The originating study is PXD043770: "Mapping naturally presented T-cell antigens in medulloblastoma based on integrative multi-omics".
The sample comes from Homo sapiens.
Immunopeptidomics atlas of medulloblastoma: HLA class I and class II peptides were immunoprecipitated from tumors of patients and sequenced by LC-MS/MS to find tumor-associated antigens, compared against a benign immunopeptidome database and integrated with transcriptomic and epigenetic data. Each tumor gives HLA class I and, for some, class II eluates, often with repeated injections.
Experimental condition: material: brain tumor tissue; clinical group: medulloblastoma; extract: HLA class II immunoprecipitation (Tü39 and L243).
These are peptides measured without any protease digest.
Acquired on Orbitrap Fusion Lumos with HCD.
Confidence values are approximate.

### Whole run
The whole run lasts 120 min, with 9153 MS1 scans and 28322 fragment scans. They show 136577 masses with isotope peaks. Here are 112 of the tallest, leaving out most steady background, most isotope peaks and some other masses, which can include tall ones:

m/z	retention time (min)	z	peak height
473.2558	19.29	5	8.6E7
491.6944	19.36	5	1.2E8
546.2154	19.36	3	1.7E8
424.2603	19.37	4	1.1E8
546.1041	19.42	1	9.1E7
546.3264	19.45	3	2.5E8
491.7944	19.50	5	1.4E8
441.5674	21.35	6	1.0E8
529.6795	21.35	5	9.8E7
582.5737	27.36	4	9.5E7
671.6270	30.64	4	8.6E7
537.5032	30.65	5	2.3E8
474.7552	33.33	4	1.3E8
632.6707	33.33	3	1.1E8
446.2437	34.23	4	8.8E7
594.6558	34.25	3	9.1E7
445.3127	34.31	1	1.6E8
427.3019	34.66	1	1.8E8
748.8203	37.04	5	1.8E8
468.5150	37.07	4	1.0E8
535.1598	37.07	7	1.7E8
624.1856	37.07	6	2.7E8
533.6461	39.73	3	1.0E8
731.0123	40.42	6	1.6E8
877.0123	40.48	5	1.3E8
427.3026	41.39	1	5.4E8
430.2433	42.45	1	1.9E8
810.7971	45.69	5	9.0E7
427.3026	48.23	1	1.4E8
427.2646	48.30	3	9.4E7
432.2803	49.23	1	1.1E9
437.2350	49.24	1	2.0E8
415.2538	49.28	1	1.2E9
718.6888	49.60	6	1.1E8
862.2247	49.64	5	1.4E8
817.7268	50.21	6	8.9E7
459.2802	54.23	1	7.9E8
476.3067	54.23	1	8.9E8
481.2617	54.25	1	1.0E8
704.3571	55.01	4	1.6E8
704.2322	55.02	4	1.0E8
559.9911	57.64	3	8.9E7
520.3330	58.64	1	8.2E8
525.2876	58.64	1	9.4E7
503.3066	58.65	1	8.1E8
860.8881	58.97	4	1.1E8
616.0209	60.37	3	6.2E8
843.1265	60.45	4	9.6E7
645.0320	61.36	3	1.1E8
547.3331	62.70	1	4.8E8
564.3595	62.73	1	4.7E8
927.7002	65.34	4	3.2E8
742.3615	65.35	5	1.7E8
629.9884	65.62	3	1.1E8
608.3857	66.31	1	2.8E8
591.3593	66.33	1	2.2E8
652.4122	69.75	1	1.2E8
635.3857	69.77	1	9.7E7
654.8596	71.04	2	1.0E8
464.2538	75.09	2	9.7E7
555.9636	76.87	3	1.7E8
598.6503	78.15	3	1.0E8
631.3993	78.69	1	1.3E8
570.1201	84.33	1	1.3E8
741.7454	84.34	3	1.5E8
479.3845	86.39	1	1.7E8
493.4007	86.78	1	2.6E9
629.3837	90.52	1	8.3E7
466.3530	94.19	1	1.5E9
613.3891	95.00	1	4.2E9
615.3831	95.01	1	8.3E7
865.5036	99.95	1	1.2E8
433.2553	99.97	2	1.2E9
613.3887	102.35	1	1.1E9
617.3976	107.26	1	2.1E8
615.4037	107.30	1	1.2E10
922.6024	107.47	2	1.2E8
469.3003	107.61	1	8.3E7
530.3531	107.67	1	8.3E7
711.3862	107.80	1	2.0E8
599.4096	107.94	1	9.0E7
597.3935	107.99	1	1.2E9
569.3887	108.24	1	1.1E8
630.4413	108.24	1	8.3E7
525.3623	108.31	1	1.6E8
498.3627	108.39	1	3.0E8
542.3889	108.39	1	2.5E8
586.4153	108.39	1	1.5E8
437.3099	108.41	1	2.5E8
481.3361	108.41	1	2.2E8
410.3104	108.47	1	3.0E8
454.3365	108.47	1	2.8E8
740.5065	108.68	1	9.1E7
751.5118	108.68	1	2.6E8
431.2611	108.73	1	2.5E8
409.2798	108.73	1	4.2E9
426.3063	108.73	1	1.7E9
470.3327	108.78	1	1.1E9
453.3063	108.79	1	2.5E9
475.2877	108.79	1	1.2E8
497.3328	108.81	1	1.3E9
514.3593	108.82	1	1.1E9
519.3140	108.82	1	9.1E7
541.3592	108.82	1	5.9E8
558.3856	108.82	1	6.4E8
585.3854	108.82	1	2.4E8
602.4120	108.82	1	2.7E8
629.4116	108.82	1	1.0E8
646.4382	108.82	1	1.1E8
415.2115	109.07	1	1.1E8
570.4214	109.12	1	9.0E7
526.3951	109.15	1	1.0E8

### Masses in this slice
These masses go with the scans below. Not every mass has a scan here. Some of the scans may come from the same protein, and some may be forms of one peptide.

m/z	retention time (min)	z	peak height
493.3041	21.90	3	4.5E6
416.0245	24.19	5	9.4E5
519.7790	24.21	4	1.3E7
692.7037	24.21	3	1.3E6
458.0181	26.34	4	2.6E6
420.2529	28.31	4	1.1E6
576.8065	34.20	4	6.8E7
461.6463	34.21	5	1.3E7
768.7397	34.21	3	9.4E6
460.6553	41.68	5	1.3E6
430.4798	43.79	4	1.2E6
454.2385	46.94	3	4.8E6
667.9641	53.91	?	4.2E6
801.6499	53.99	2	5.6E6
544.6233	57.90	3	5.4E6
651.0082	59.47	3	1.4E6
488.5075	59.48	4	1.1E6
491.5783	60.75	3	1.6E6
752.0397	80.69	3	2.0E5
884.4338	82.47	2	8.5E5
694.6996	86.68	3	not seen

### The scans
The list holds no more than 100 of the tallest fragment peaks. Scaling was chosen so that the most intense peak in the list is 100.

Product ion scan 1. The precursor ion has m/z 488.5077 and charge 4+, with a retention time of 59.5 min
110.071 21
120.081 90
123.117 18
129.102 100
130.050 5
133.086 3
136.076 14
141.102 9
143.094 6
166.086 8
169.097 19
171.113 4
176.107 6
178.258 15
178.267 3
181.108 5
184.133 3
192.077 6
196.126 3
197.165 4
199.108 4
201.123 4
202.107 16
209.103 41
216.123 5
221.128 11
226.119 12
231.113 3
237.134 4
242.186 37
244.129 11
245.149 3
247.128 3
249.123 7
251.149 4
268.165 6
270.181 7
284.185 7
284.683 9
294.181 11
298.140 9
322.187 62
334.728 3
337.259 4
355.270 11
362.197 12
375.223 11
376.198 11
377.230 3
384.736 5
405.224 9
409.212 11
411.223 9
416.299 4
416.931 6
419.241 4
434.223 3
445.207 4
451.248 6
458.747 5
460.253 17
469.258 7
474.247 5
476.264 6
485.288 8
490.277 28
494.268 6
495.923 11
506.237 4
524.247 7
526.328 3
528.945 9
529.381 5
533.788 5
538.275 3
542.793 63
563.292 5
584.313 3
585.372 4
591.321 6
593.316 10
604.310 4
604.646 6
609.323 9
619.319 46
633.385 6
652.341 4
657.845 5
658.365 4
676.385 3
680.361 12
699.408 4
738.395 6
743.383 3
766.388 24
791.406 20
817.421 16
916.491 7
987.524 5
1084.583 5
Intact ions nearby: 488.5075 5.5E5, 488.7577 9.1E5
Interpreted peaks: y1 +F at 166.086, y2 +K at 294.181, y3 +D at 409.212, y5 +SL at 609.323, y6 +A at 680.361, y7 +H at 817.421, y8 +V at 916.491, y8^2 at 458.747, y9 +A at 987.524, y9^2 at 494.268, y10 +P at 1084.583, y10^2 at 542.793, y10^3 at 362.197, y11^2 +T at 593.316, b2 +AH at 209.103, b3 +L at 322.187, b4 +P at 419.241, b5 +A at 490.277, b6 +E at 619.319, b7 +F at 766.388, b8^2 +T at 434.223, y10-H2O^2 at 533.788, y11-H2O^2 at 584.313, y12-H2O^2 at 657.845, a2 at 181.108, a6 at 591.321, a7 at 738.395, internal-PA-CO at 141.102, internal-PA at 169.097, internal-AV at 171.113, internal-TP at 199.108, internal-SL at 201.123, internal-FT-CO at 221.128, internal-FT-H2O at 231.113, internal-VH at 237.134, internal-DK at 244.129, internal-FT at 249.123, internal-HL at 251.149, internal-PAV at 268.165, internal-PAE at 298.140, internal-PAVH at 405.224, internal-LPAE at 411.223, internal-PAEF at 445.207, internal-PAVHA at 476.264, internal-PAVHAS at 563.292, H immonium at 110.071, F immonium at 120.081
Rank 1: AHLPAEFTPAVHASLDKF
How sure: 0.99

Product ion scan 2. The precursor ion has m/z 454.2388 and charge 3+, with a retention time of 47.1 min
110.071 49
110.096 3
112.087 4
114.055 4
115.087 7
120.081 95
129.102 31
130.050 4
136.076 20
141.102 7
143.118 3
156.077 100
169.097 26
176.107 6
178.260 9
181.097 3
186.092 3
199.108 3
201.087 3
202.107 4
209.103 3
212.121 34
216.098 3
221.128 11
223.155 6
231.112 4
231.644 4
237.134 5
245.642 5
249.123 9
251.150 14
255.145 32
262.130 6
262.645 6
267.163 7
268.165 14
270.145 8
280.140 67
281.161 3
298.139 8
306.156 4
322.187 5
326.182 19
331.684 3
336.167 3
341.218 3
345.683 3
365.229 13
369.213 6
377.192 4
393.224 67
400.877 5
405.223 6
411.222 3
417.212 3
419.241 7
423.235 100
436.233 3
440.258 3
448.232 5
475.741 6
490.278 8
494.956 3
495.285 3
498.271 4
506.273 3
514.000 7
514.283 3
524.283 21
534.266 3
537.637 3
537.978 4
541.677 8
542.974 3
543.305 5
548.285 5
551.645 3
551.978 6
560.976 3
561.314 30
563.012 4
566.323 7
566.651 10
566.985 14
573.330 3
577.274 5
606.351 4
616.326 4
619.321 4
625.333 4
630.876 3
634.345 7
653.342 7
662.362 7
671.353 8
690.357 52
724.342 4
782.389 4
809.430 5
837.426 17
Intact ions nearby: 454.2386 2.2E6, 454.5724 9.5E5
Interpreted peaks: y1 +H at 156.077, y2 +V at 255.145, y3 +A at 326.182, y4 +P at 423.235, y4^2 at 212.121, y5 +T at 524.283, y5^2 at 262.645, y6 +F at 671.353, b3 +AAH at 280.140, b4 +L at 393.224, b5 +P at 490.278, b5^2 at 245.642, b6 +A at 561.314, b6^2 at 281.161, b7 +E at 690.357, b7^2 at 345.683, b8 +F at 837.426, y2-H2O at 237.134, y4-H2O at 405.223, y5-H2O at 506.273, y6-H2O at 653.342, y7-H2O at 782.389, y9-H2O^2 at 475.741, b3-H2O at 262.130, b6-H2O at 543.305, a2 at 115.087, a4 at 365.229, a7 at 662.362, a8 at 809.430, precursor-H2O^3 at 448.232, internal-PA-CO at 141.102, internal-PA at 169.097, internal-TP-H2O at 181.097, internal-TP at 199.108, internal-AE at 201.087, internal-AH at 209.103, internal-FT-CO at 221.128, internal-HL-CO at 223.155, internal-FT-H2O at 231.112, internal-FT at 249.123, internal-HL at 251.150, internal-PAV at 268.165, internal-TPA at 270.145, internal-PAE at 298.139, internal-AHL at 322.187, internal-TPAV at 369.213, internal-LPAE at 411.222, internal-FTPA at 417.212, internal-AHLP at 419.241, H immonium at 110.071, F immonium at 120.081
Rank 1: AAHLPAEFTPAVH
How sure: 0.99

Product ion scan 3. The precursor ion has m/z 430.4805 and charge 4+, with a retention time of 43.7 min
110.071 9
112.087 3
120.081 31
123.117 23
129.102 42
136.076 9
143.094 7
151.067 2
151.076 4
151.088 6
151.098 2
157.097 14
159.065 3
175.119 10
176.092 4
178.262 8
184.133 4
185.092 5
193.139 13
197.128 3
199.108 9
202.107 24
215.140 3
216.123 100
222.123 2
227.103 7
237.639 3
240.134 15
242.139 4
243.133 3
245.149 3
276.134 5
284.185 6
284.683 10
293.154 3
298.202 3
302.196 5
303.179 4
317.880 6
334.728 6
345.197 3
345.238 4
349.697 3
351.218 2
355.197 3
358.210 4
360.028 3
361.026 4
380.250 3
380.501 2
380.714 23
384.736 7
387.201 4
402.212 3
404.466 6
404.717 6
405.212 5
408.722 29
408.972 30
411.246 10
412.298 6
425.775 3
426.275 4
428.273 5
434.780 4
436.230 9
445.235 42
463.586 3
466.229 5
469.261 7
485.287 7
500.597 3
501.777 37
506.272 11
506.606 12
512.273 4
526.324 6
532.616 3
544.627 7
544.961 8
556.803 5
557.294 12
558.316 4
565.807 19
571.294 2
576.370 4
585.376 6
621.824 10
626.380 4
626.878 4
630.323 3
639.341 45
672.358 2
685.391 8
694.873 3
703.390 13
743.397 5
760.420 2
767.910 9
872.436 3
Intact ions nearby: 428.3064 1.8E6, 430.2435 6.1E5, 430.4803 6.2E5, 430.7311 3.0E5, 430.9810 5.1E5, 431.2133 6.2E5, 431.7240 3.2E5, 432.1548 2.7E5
Interpreted peaks: y1 +R at 175.119, y3 +PR at 428.273, y5^2 +NF at 345.197, y6 +A at 760.420, y6^2 at 380.714, y7^2 +E at 445.235, y8^2 +I at 501.777, y9^2 +Q at 565.807, y10^2 +F at 639.341, y11^2 +K at 703.390, y11^3 at 469.261, y12^2 +E at 767.910, y12^3 at 512.273, y13^3 +P at 544.627, y13^4 at 408.722, b2 +SP at 185.092, y3-NH3 at 411.246, y4-NH3 at 558.316, y5-NH3 at 672.358, y6-NH3 at 743.397, y7-NH3 at 872.436, y7-H2O^2 at 436.230, y9-H2O^2 at 556.803, y9-NH3^2 at 557.294, y11-NH3^2 at 694.873, a2 at 157.097, internal-PEK at 355.197, internal-EKF-H2O at 387.201, internal-EKF at 405.212, internal-PEKFQ at 630.323, R-NH3 immonium at 112.087, F immonium at 120.081, y13^4 M+1 at 408.972, y13^3 M+1 at 544.961
Rank 1: SPEKFQIEANFPRR
How sure: 0.99

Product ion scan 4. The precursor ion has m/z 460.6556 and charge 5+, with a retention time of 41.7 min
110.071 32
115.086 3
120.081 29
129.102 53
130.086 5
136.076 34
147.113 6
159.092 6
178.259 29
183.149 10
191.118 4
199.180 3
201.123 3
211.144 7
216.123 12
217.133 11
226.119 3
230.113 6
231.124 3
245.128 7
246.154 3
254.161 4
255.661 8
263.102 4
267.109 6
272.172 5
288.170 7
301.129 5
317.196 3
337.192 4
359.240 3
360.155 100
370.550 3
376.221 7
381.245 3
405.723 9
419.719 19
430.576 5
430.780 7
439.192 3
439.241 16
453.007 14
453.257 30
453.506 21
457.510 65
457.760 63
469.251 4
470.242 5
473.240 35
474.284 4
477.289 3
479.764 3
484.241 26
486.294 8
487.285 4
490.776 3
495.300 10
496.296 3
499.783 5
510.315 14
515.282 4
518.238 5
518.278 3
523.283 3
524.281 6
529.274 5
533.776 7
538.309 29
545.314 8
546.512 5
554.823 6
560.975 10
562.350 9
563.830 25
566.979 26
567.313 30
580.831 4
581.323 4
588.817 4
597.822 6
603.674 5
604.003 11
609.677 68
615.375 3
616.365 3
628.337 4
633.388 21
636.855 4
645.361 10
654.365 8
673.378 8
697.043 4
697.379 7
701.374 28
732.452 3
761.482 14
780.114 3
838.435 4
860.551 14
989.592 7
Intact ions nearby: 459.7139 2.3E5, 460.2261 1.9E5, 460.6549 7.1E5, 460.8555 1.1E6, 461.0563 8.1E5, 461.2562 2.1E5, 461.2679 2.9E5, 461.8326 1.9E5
Interpreted peaks: y1 +K at 147.113, y4 +MRK at 562.350, y5 +A at 633.388, y5^2 at 317.196, y6 +K at 761.482, y6^2 at 381.245, y7 +V at 860.551, y7^2 at 430.780, y8 +E at 989.592, y8^2 at 495.300, y9^2 +H at 563.830, y9^3 at 376.221, y10^2 +Y at 645.361, y10^3 at 430.576, y16^3 at 609.677, y18^3 +FD at 697.043, b2 +LP at 211.144, b4 +FD at 473.240, y1-H2O at 129.102, y1-NH3 at 130.086, y5-NH3 at 616.365, y8-H2O^2 at 486.294, y9-H2O^2 at 554.823, a2 at 183.149, internal-PFD at 360.155, internal-PRGAG at 439.241, internal-PRGAGV at 538.309, H immonium at 110.071, F immonium at 120.081, Y immonium at 136.076, y18^3 M+1 at 697.379
Rank 1: LPFDPRGAGVYHEVKAMRKK
How sure: 0.99

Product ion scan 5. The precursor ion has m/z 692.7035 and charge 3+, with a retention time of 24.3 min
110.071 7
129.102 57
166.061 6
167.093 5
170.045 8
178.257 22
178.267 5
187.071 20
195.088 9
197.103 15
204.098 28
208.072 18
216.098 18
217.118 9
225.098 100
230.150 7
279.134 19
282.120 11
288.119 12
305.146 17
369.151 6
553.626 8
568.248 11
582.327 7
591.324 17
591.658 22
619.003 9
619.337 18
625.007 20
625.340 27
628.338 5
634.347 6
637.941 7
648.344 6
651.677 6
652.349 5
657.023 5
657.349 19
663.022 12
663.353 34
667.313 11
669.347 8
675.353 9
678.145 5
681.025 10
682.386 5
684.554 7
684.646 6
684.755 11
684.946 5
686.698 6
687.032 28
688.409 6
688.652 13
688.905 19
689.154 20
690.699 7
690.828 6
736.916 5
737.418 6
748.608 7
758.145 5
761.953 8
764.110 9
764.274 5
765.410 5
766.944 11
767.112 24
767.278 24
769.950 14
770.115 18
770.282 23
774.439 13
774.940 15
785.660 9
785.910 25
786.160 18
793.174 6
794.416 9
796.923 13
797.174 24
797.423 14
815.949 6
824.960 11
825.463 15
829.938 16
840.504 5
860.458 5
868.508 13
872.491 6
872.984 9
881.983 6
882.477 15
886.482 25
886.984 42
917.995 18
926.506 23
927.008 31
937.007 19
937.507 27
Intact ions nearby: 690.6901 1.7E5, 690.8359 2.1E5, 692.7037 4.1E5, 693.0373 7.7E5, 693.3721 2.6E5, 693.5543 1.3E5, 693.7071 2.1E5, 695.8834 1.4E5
Interpreted peaks: y2 +NA at 204.098, y3 +T at 305.146, y19^2 at 926.506, b2 +SH at 225.098, b3 +G at 282.120, b4 +S at 369.151, b6 +AQ at 568.248, b7 +V at 667.313, b16^2 at 794.416, b17^2 +A at 829.938, b18^2 +L at 886.482, b19^2 +T at 937.007, y2-NH3 at 187.071, y3-NH3 at 288.119, y19-NH3^2 at 917.995, b16-NH3^2 at 785.910, a2 at 197.103, precursor-H2O^3 at 686.698, precursor-NH3^3 at 687.032, internal-GSA at 216.098, H immonium at 110.071, b18^2 M+1 at 886.984, y19^2 M+1 at 927.008, b19^2 M+1 at 937.507
Rank 1: SHGSAQVKGHGKKVADALTNA
How sure: 0.99

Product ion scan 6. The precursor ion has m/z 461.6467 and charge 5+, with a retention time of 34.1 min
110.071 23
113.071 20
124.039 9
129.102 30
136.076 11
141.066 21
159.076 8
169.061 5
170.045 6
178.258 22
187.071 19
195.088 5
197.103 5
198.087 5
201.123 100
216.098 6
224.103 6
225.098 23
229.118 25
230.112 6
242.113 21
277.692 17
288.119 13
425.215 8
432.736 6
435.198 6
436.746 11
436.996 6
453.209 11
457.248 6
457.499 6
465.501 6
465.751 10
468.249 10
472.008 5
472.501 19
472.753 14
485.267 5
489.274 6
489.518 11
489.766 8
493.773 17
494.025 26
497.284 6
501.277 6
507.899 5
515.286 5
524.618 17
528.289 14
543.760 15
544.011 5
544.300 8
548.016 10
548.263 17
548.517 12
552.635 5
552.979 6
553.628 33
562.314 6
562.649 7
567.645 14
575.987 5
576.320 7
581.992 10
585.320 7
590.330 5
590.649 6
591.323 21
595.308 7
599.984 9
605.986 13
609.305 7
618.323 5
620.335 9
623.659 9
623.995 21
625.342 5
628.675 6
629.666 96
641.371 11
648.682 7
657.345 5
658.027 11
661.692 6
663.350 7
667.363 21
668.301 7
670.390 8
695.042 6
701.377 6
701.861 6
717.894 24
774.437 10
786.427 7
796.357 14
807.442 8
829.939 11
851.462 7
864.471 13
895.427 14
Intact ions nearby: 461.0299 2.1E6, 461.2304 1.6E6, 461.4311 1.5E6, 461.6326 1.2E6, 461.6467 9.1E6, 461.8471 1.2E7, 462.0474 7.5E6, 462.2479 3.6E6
Compared with scan 5, the neutral mass is about 228.11 Da heavier. Shifted by that mass: scan 5's b2 to 453.209 (b4 here), b6 to 796.357 (b8 here), b7 to 895.427 (b9 here).
Interpreted peaks: b2 +DL at 229.118, b4 +SH at 453.209, b7 +GSA at 668.301, b8 +Q at 796.357, b9 +V at 895.427, b12^2 +KGH at 609.305, b14^2 +GK at 701.861, b14^3 at 468.249, b17^3 +KVA at 567.645, b18^3 +D at 605.986, b19^3 +A at 629.666, b20^3 +L at 667.363, y2-NH3 at 187.071, y3-NH3 at 288.119, b4-H2O at 435.198, a2 at 201.123, a4 at 425.215, internal-GSA-H2O at 198.087, internal-GSA at 216.098, H immonium at 110.071
Rank 1: DLSHGSAQVKGHGKKVADALTNA
How sure: 0.99

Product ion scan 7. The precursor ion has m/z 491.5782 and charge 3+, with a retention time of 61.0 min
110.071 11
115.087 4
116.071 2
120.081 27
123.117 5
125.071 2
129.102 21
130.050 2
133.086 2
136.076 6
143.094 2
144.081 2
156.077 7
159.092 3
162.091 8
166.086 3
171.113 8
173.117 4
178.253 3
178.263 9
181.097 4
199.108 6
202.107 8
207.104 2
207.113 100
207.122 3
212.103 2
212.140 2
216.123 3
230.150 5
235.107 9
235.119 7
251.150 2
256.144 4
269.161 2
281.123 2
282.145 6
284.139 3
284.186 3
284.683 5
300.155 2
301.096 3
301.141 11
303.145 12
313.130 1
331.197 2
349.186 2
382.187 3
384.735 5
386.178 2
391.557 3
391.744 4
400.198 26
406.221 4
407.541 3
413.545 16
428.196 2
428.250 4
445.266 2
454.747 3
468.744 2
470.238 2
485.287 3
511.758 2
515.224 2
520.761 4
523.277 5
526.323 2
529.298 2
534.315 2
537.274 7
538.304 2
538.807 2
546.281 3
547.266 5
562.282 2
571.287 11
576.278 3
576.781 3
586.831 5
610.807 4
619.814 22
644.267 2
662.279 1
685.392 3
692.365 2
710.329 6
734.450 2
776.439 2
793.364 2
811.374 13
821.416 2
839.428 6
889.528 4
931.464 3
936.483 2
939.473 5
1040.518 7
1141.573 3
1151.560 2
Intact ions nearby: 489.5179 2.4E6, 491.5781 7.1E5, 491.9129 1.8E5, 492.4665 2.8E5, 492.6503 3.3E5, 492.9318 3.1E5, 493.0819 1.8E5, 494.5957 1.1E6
Interpreted peaks: y1 +F at 166.086, y2 +H at 303.145, y3 +P at 400.198, y4 +F at 547.266, y5 +Y at 710.329, y6 +T at 811.374, y7 +K at 939.473, y7^2 at 470.238, y8 +T at 1040.518, y8^2 at 520.761, y9 +T at 1141.573, y9^2 at 571.287, y10^2 +P at 619.814, y10^3 at 413.545, b2 +SF at 235.107, b9^2 at 537.274, y3-H2O at 382.187, y6-H2O at 793.364, y8-H2O^2 at 511.758, y9-H2O^2 at 562.282, y10-H2O^2 at 610.807, a2 at 207.113, internal-PT-CO at 171.113, internal-PT-H2O at 181.097, internal-PT at 199.108, internal-PH-CO at 207.122, internal-TK-H2O at 212.140, internal-TK at 230.150, internal-PH at 235.119, internal-PTT-H2O at 282.145, internal-PTT at 300.155, internal-TTK at 331.197, internal-PTTK at 428.250, internal-PTTKT at 529.298, internal-PTTKTY at 692.365, H immonium at 110.071, F immonium at 120.081, Y immonium at 136.076
Rank 1: SFPTTKTYFPHF
How sure: 0.99

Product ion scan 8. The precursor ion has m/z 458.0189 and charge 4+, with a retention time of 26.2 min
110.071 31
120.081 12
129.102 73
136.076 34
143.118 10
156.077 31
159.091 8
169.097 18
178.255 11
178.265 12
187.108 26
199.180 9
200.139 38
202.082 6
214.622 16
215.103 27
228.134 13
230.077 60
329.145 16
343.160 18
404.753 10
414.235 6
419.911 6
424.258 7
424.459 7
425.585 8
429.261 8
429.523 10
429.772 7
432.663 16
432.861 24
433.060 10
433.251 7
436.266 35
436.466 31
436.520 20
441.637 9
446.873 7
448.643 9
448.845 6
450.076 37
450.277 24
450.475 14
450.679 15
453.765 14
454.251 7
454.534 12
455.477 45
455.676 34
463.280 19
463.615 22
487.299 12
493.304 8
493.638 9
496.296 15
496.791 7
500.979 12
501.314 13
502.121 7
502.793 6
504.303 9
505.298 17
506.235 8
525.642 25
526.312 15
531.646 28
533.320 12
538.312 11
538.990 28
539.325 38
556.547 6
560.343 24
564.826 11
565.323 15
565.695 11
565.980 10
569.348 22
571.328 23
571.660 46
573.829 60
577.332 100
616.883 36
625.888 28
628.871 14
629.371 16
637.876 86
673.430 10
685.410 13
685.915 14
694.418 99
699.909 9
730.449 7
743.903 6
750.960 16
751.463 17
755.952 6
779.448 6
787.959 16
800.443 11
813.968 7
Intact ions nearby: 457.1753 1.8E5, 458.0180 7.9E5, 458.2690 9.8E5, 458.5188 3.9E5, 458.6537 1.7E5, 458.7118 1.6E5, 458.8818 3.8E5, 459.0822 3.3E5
Interpreted peaks: y1 +H at 156.077, y8^2 at 502.793, y9^2 +A at 538.312, y10^2 +A at 573.829, y11^2 +K at 637.876, y11^3 at 425.585, y12^2 +I at 694.418, y12^3 at 463.280, y13^2 +I at 750.960, y13^3 at 500.979, y14^3 +N at 538.990, y15^3 +D at 577.332, y15^4 at 433.251, b2 +VD at 215.103, b3 +N at 329.145, y10-H2O^2 at 564.826, y11-H2O^2 at 628.871, y12-H2O^2 at 685.410, a2 at 187.108, precursor-NH3^4 at 453.765, internal-DNI at 343.160, H immonium at 110.071, y12^3 M+1 at 463.615, y13^3 M+1 at 501.314, y14^3 M+1 at 539.325, y10-H2O^2 M+1 at 565.323, y11-H2O^2 M+1 at 629.371, y12-H2O^2 M+1 at 685.915, y13^2 M+1 at 751.463
Rank 1: VDNIIKAAPRKRVPDH
How sure: 0.99

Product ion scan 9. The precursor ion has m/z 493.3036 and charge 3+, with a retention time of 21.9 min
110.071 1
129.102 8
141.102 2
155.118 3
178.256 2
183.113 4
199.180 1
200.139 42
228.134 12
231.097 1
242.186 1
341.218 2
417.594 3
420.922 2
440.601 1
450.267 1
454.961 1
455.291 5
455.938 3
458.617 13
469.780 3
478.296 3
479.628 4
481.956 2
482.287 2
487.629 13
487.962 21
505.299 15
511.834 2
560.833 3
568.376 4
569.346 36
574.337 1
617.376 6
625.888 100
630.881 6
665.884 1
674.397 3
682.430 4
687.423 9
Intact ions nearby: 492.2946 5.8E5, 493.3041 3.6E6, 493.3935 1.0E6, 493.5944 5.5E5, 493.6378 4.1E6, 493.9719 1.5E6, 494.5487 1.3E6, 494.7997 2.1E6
Interpreted peaks: y2 +PD at 231.097, y8^2 at 469.780, y9^2 +A at 505.299, y10^2 +K at 569.346, y11^2 +I at 625.888, y11^3 at 417.594, y12^2 +I at 682.430, y12^3 at 455.291, b2 +NI at 228.134, b3 +I at 341.218, y10-NH3^2 at 560.833, y11-NH3^2 at 617.376, a2 at 200.139, precursor-NH3^3 at 487.629, internal-IK at 242.186, precursor-NH3^3 M+1 at 487.962
Rank 1: NIIKAAPRKRVPD
How sure: 0.99

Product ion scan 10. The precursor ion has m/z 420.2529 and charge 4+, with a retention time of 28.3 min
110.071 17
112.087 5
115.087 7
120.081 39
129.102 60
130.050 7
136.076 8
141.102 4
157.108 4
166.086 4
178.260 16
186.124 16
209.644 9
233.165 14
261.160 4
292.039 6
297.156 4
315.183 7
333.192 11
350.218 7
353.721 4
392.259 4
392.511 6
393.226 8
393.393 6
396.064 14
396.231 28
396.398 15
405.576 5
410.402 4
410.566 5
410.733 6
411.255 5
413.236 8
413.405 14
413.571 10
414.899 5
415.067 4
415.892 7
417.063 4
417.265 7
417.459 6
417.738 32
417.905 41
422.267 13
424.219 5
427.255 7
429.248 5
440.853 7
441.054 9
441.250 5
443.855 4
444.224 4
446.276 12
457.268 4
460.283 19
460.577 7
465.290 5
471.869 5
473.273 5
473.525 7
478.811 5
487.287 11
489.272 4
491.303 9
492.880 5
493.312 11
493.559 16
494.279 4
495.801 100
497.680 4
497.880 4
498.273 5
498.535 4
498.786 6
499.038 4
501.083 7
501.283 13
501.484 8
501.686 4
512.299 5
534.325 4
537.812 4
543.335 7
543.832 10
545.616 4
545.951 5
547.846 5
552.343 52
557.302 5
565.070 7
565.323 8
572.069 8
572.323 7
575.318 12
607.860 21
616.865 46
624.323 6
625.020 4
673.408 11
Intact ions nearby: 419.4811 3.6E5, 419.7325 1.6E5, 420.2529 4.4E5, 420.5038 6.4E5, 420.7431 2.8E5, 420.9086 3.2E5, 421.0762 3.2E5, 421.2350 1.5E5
Interpreted peaks: y1 +F at 166.086, y7^2 at 460.283, y8^2 +A at 495.801, y9^2 +I at 552.343, y10^2 +E at 616.865, y11^2 +I at 673.408, b2 +GK at 186.124, b3 +F at 333.192, b4 +I at 446.276, b5 +E at 575.318, y8-NH3^2 at 487.287, y9-NH3^2 at 543.832, y10-H2O^2 at 607.860, b3-H2O at 315.183, b4-NH3 at 429.248, internal-IEIA at 427.255, R-NH3 immonium at 112.087, F immonium at 120.081
Rank 1: GKFIEIAARKKRNF
How sure: 0.99

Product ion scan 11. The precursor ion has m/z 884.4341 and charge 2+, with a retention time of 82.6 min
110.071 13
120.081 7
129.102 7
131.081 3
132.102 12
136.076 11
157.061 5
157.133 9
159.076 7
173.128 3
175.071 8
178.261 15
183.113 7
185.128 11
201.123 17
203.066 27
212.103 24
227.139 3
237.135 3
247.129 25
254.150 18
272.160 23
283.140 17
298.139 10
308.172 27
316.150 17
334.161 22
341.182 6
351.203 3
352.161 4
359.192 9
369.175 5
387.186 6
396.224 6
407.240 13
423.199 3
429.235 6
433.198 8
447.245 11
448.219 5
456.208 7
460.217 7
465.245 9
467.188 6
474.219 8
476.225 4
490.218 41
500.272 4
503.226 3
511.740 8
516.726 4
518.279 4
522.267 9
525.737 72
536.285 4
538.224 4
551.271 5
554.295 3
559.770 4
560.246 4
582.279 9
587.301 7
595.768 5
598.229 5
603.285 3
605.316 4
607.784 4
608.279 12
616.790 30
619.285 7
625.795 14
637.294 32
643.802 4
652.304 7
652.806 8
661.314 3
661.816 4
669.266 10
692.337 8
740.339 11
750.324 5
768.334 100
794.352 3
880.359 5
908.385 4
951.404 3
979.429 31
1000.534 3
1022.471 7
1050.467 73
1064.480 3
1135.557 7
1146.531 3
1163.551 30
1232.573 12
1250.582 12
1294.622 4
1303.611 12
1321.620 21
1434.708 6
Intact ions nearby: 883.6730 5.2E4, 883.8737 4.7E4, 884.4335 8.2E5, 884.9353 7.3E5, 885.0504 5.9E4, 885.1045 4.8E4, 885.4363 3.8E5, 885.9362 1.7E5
Interpreted peaks: y1 +L at 132.102, y2 +D at 247.129, y3 +S at 334.161, y4 +L at 447.245, y5 +A at 518.279, y6 +S at 605.316, y10 at 1000.534, b3 +VAH at 308.172, b4 +V at 407.240, b5 +D at 522.267, b6 +D at 637.294, b7 +M at 768.334, b8^2 +P at 433.198, b9 +N at 979.429, b9^2 at 490.218, b10 +A at 1050.467, b10^2 at 525.737, b11 +L at 1163.551, b11^2 at 582.279, b12 +S at 1250.582, b12^2 at 625.795, b13 +A at 1321.620, b13^2 at 661.314, b14 +L at 1434.708, y3-H2O at 316.150, y4-H2O at 429.235, y5-H2O at 500.272, y6-H2O at 587.301, b6-H2O at 619.285, b7-H2O at 750.324, b11-NH3 at 1146.531, b12-H2O at 1232.573, b12-H2O^2 at 616.790, b13-H2O at 1303.611, b13-H2O^2 at 652.304, b13-NH3^2 at 652.806, a7 at 740.339, a10 at 1022.471, a11 at 1135.557, internal-SA-CO at 131.081, internal-AL-CO at 157.133, internal-SA at 159.076, internal-LS-CO at 173.128, internal-SD-CO at 175.071, internal-LS-H2O at 183.113, internal-AL at 185.128, internal-LS at 201.123, internal-SD at 203.066, internal-PN at 212.103, internal-HV at 237.135, internal-ALS-H2O at 254.150, internal-ALS at 272.160, internal-PNA at 283.140, internal-HVD at 352.161, internal-SALS at 359.192, internal-ALSD at 387.186, internal-PNAL at 396.224, internal-AHVD at 423.199, internal-HVDD at 467.188, internal-PNALSA at 554.295, H immonium at 110.071, b13^2 M+1 at 661.816
Rank 1: VAHVDDMPNALSALSDL
How sure: 0.99

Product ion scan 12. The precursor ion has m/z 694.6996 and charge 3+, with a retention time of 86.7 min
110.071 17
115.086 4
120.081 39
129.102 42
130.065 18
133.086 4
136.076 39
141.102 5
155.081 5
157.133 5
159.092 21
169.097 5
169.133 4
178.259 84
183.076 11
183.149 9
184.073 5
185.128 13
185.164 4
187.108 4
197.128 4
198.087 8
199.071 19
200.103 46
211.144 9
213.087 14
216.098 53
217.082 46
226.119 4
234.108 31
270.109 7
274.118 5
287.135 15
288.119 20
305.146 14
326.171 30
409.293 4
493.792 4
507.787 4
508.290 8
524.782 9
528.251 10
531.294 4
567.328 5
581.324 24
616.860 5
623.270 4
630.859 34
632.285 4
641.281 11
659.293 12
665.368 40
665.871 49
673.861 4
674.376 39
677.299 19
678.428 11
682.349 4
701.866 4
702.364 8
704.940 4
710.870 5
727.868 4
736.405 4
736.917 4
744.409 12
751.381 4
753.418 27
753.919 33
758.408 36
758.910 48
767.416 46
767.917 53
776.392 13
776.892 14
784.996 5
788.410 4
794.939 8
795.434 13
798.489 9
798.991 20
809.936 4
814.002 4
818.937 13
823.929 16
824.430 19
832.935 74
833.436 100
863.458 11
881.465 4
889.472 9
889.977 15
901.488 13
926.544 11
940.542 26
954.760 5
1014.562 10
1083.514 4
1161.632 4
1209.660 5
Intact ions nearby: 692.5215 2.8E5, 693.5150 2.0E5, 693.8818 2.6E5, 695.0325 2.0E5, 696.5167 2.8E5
Interpreted peaks: y2 +QS at 234.108, y3 +A at 305.146, b2 +LP at 211.144, b3 +D at 326.171, b6 +PKN at 665.368, b8 +VH at 901.488, b9^2 +I at 507.787, b10 +F at 1161.632, b10^2 at 581.324, b11^2 +V at 630.859, b12^2 +S at 674.376, b13^2 +W at 767.416, b14^2 +M at 832.935, b15^2 +I at 889.472, y2-H2O at 216.098, y2-NH3 at 217.082, y3-H2O at 287.135, y3-NH3 at 288.119, b13-H2O^2 at 758.408, b14-H2O^2 at 823.929, a2 at 183.149, internal-IA-CO at 157.133, internal-VS-H2O at 169.097, internal-IA at 185.128, internal-VS at 187.108, internal-AQ at 200.103, internal-PD at 213.087, internal-SW at 274.118, H immonium at 110.071, F immonium at 120.081, W immonium at 159.092, b13-H2O^2 M+1 at 758.910, b13^2 M+1 at 767.917, b14-H2O^2 M+1 at 824.430, b14^2 M+1 at 833.436, b15^2 M+1 at 889.977
Rank 1: LPDPKNVHIFVSWMIAQS
How sure: 0.99

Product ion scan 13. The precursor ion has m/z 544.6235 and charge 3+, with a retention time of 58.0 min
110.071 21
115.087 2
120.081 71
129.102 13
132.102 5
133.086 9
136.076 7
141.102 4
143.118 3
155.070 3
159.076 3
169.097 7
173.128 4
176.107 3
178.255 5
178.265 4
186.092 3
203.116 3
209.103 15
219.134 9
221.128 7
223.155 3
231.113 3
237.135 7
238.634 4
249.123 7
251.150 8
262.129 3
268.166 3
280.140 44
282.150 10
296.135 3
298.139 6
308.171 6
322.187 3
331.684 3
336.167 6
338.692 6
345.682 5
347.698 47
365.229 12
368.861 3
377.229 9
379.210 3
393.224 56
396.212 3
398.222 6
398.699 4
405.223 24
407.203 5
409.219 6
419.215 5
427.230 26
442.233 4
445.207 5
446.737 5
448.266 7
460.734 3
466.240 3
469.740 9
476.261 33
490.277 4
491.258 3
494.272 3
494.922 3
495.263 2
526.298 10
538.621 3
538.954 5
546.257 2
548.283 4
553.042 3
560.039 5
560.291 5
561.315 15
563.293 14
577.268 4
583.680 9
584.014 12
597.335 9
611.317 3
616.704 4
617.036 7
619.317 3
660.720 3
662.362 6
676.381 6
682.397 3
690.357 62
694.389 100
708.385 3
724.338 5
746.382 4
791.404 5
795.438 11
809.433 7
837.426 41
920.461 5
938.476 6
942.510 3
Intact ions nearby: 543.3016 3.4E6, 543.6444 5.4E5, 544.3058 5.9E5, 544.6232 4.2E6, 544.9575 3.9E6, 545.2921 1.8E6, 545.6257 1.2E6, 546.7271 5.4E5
Relative to scan 2, this peptide measures about 271.15 Da heavier. The peaks in common include scan 2's b3, b4, b5, b6, b7, b7^2 and b8. Moved by the same mass, divided by the ion's charge: that scan's y1 to 427.230 (y4 here), y2 to 526.298 (y5 here), y3 to 597.335 (y6 here), y4 to 694.389 (y7 here), y4^2 to 347.698 (y7^2 here).
Interpreted peaks: y1 +L at 132.102, y2 +S at 219.134, y4 +HA at 427.230, y5 +V at 526.298, y6 +A at 597.335, y7 +P at 694.389, y7^2 at 347.698, y8 +T at 795.438, y8^2 at 398.222, y9 +F at 942.510, b3 +AAH at 280.140, b4 +L at 393.224, b5 +P at 490.277, b6 +A at 561.315, b7 +E at 690.357, b7^2 at 345.682, b8 +F at 837.426, b8^2 at 419.215, b9 +T at 938.476, b9^2 at 469.740, y4-H2O at 409.219, y7-H2O at 676.381, y7-H2O^2 at 338.692, y12-H2O^2 at 611.317, b3-H2O at 262.129, b9-H2O at 920.461, b9-H2O^2 at 460.734, a2 at 115.087, a4 at 365.229, a7 at 662.362, a8 at 809.433, precursor-H2O^3 at 538.621, internal-PA-CO at 141.102, internal-AS at 159.076, internal-PA at 169.097, internal-AH at 209.103, internal-FT-CO at 221.128, internal-HL-CO at 223.155, internal-FT-H2O at 231.113, internal-VH at 237.135, internal-FT at 249.123, internal-HL at 251.150, internal-PAV at 268.166, internal-HAS at 296.135, internal-PAE at 298.139, internal-AVH at 308.171, internal-AHL at 322.187, internal-AVHA at 379.210, internal-PAVH at 405.223, internal-PAEF at 445.207, internal-PAVHA at 476.261, internal-PAEFT at 546.257, internal-PAVHAS at 563.293, H immonium at 110.071, F immonium at 120.081, precursor-H2O^3 M+1 at 538.954
Rank 1: AAHLPAEFTPAVHASL
How sure: 0.99

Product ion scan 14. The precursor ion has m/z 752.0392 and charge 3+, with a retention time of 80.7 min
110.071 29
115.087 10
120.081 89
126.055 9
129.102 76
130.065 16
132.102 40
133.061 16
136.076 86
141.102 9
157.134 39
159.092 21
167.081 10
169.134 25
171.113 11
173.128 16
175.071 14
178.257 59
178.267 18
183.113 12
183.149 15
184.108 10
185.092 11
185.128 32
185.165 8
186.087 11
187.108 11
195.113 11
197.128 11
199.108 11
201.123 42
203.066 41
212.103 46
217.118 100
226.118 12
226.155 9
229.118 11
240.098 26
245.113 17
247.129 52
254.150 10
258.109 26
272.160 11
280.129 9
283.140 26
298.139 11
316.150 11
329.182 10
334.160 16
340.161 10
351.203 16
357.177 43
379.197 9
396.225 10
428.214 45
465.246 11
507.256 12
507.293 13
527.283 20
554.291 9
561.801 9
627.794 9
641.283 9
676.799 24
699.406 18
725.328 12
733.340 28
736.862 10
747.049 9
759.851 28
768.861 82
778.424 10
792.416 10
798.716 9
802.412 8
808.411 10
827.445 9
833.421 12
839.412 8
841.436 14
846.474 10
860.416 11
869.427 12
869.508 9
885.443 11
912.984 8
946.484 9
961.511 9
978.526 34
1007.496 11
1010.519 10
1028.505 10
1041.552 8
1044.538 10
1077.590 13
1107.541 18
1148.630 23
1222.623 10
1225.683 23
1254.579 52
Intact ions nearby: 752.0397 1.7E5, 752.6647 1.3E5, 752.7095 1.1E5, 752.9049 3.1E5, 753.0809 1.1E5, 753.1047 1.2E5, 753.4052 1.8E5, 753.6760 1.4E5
Compared with scan 11, this peptide measures about 486.24 Da heavier. Recurring here: scan 11's y1, y2 and y3. Shifted by that mass, divided by the ion's charge: that scan's b7 to 1254.579 (b12 here), b9^2 to 733.340 (b14^2 here), b10^2 to 768.861 (b15^2 here).
Interpreted peaks: y1 +L at 132.102, y2 +D at 247.129, y3 +S at 334.160, b2 +AL at 185.128, b8 at 778.424, b11 +VDD at 1107.541, b12 +M[Oxidation] at 1254.579, b12^2 at 627.794, b14^2 +PN at 733.340, b15^2 +A at 768.861, y2-H2O at 229.118, y3-H2O at 316.150, b15-H2O^2 at 759.851, a2 at 157.134, internal-ALS-H2O at 254.150, internal-ALS at 272.160, internal-PNA at 283.140, internal-LTN at 329.182, internal-PNAL at 396.225, internal-PNALSA at 554.291, H immonium at 110.071
Rank 1: ALTNAVAHVDDM[Oxidation]PNALSALSDL
How sure: 0.90

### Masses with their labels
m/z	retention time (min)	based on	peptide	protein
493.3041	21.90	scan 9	NIIKAAPRKRVPD	CCT2
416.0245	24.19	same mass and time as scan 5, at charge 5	SHGSAQVKGHGKKVADALTNA	HBA1 (or a close relative)
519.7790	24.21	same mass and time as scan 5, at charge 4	SHGSAQVKGHGKKVADALTNA	HBA1 (or a close relative)
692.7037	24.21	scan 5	SHGSAQVKGHGKKVADALTNA	HBA1 (or a close relative)
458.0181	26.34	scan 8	VDNIIKAAPRKRVPDH	CCT2
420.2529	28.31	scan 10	GKFIEIAARKKRNF	HNRNPU
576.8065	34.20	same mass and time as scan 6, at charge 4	DLSHGSAQVKGHGKKVADALTNA	HBA1 (or a close relative)
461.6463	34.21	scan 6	DLSHGSAQVKGHGKKVADALTNA	HBA1 (or a close relative)
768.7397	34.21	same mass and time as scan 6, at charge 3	DLSHGSAQVKGHGKKVADALTNA	HBA1 (or a close relative)
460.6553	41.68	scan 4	LPFDPRGAGVYHEVKAMRKK	CILP2
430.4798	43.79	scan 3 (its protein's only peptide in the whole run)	SPEKFQIEANFPRR	FAF2 (rests on one peptide)
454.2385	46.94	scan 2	AAHLPAEFTPAVH	HBA1 (or a close relative)
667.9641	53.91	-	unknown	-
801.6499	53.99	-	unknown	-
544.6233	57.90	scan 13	AAHLPAEFTPAVHASL	HBA1 (or a close relative)
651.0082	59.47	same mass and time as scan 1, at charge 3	AHLPAEFTPAVHASLDKF	HBA1 (or a close relative)
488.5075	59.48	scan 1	AHLPAEFTPAVHASLDKF	HBA1 (or a close relative)
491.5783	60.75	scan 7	SFPTTKTYFPHF	HBA1 (or a close relative)
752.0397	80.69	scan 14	ALTNAVAHVDDM[Oxidation]PNALSALSDL	HBA1 (or a close relative)
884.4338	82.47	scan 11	VAHVDDMPNALSALSDL	HBA1 (or a close relative)
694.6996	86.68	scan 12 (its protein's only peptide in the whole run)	LPDPKNVHIFVSWMIAQS	SLC25A4 (rests on one peptide)

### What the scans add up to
- Scans 1, 2, 5, 6, 7, 11, 13 and 14: 8 peptides of Hemoglobin subunit alpha (HBA1, P69905). These scans cover residues 36-87 and 111-129 of its 142 residues.
- Scans 8 and 9: 2 peptides of T-complex protein 1 subunit beta (CCT2, P78371). These scans cover residues 517-532 of its 535 residues.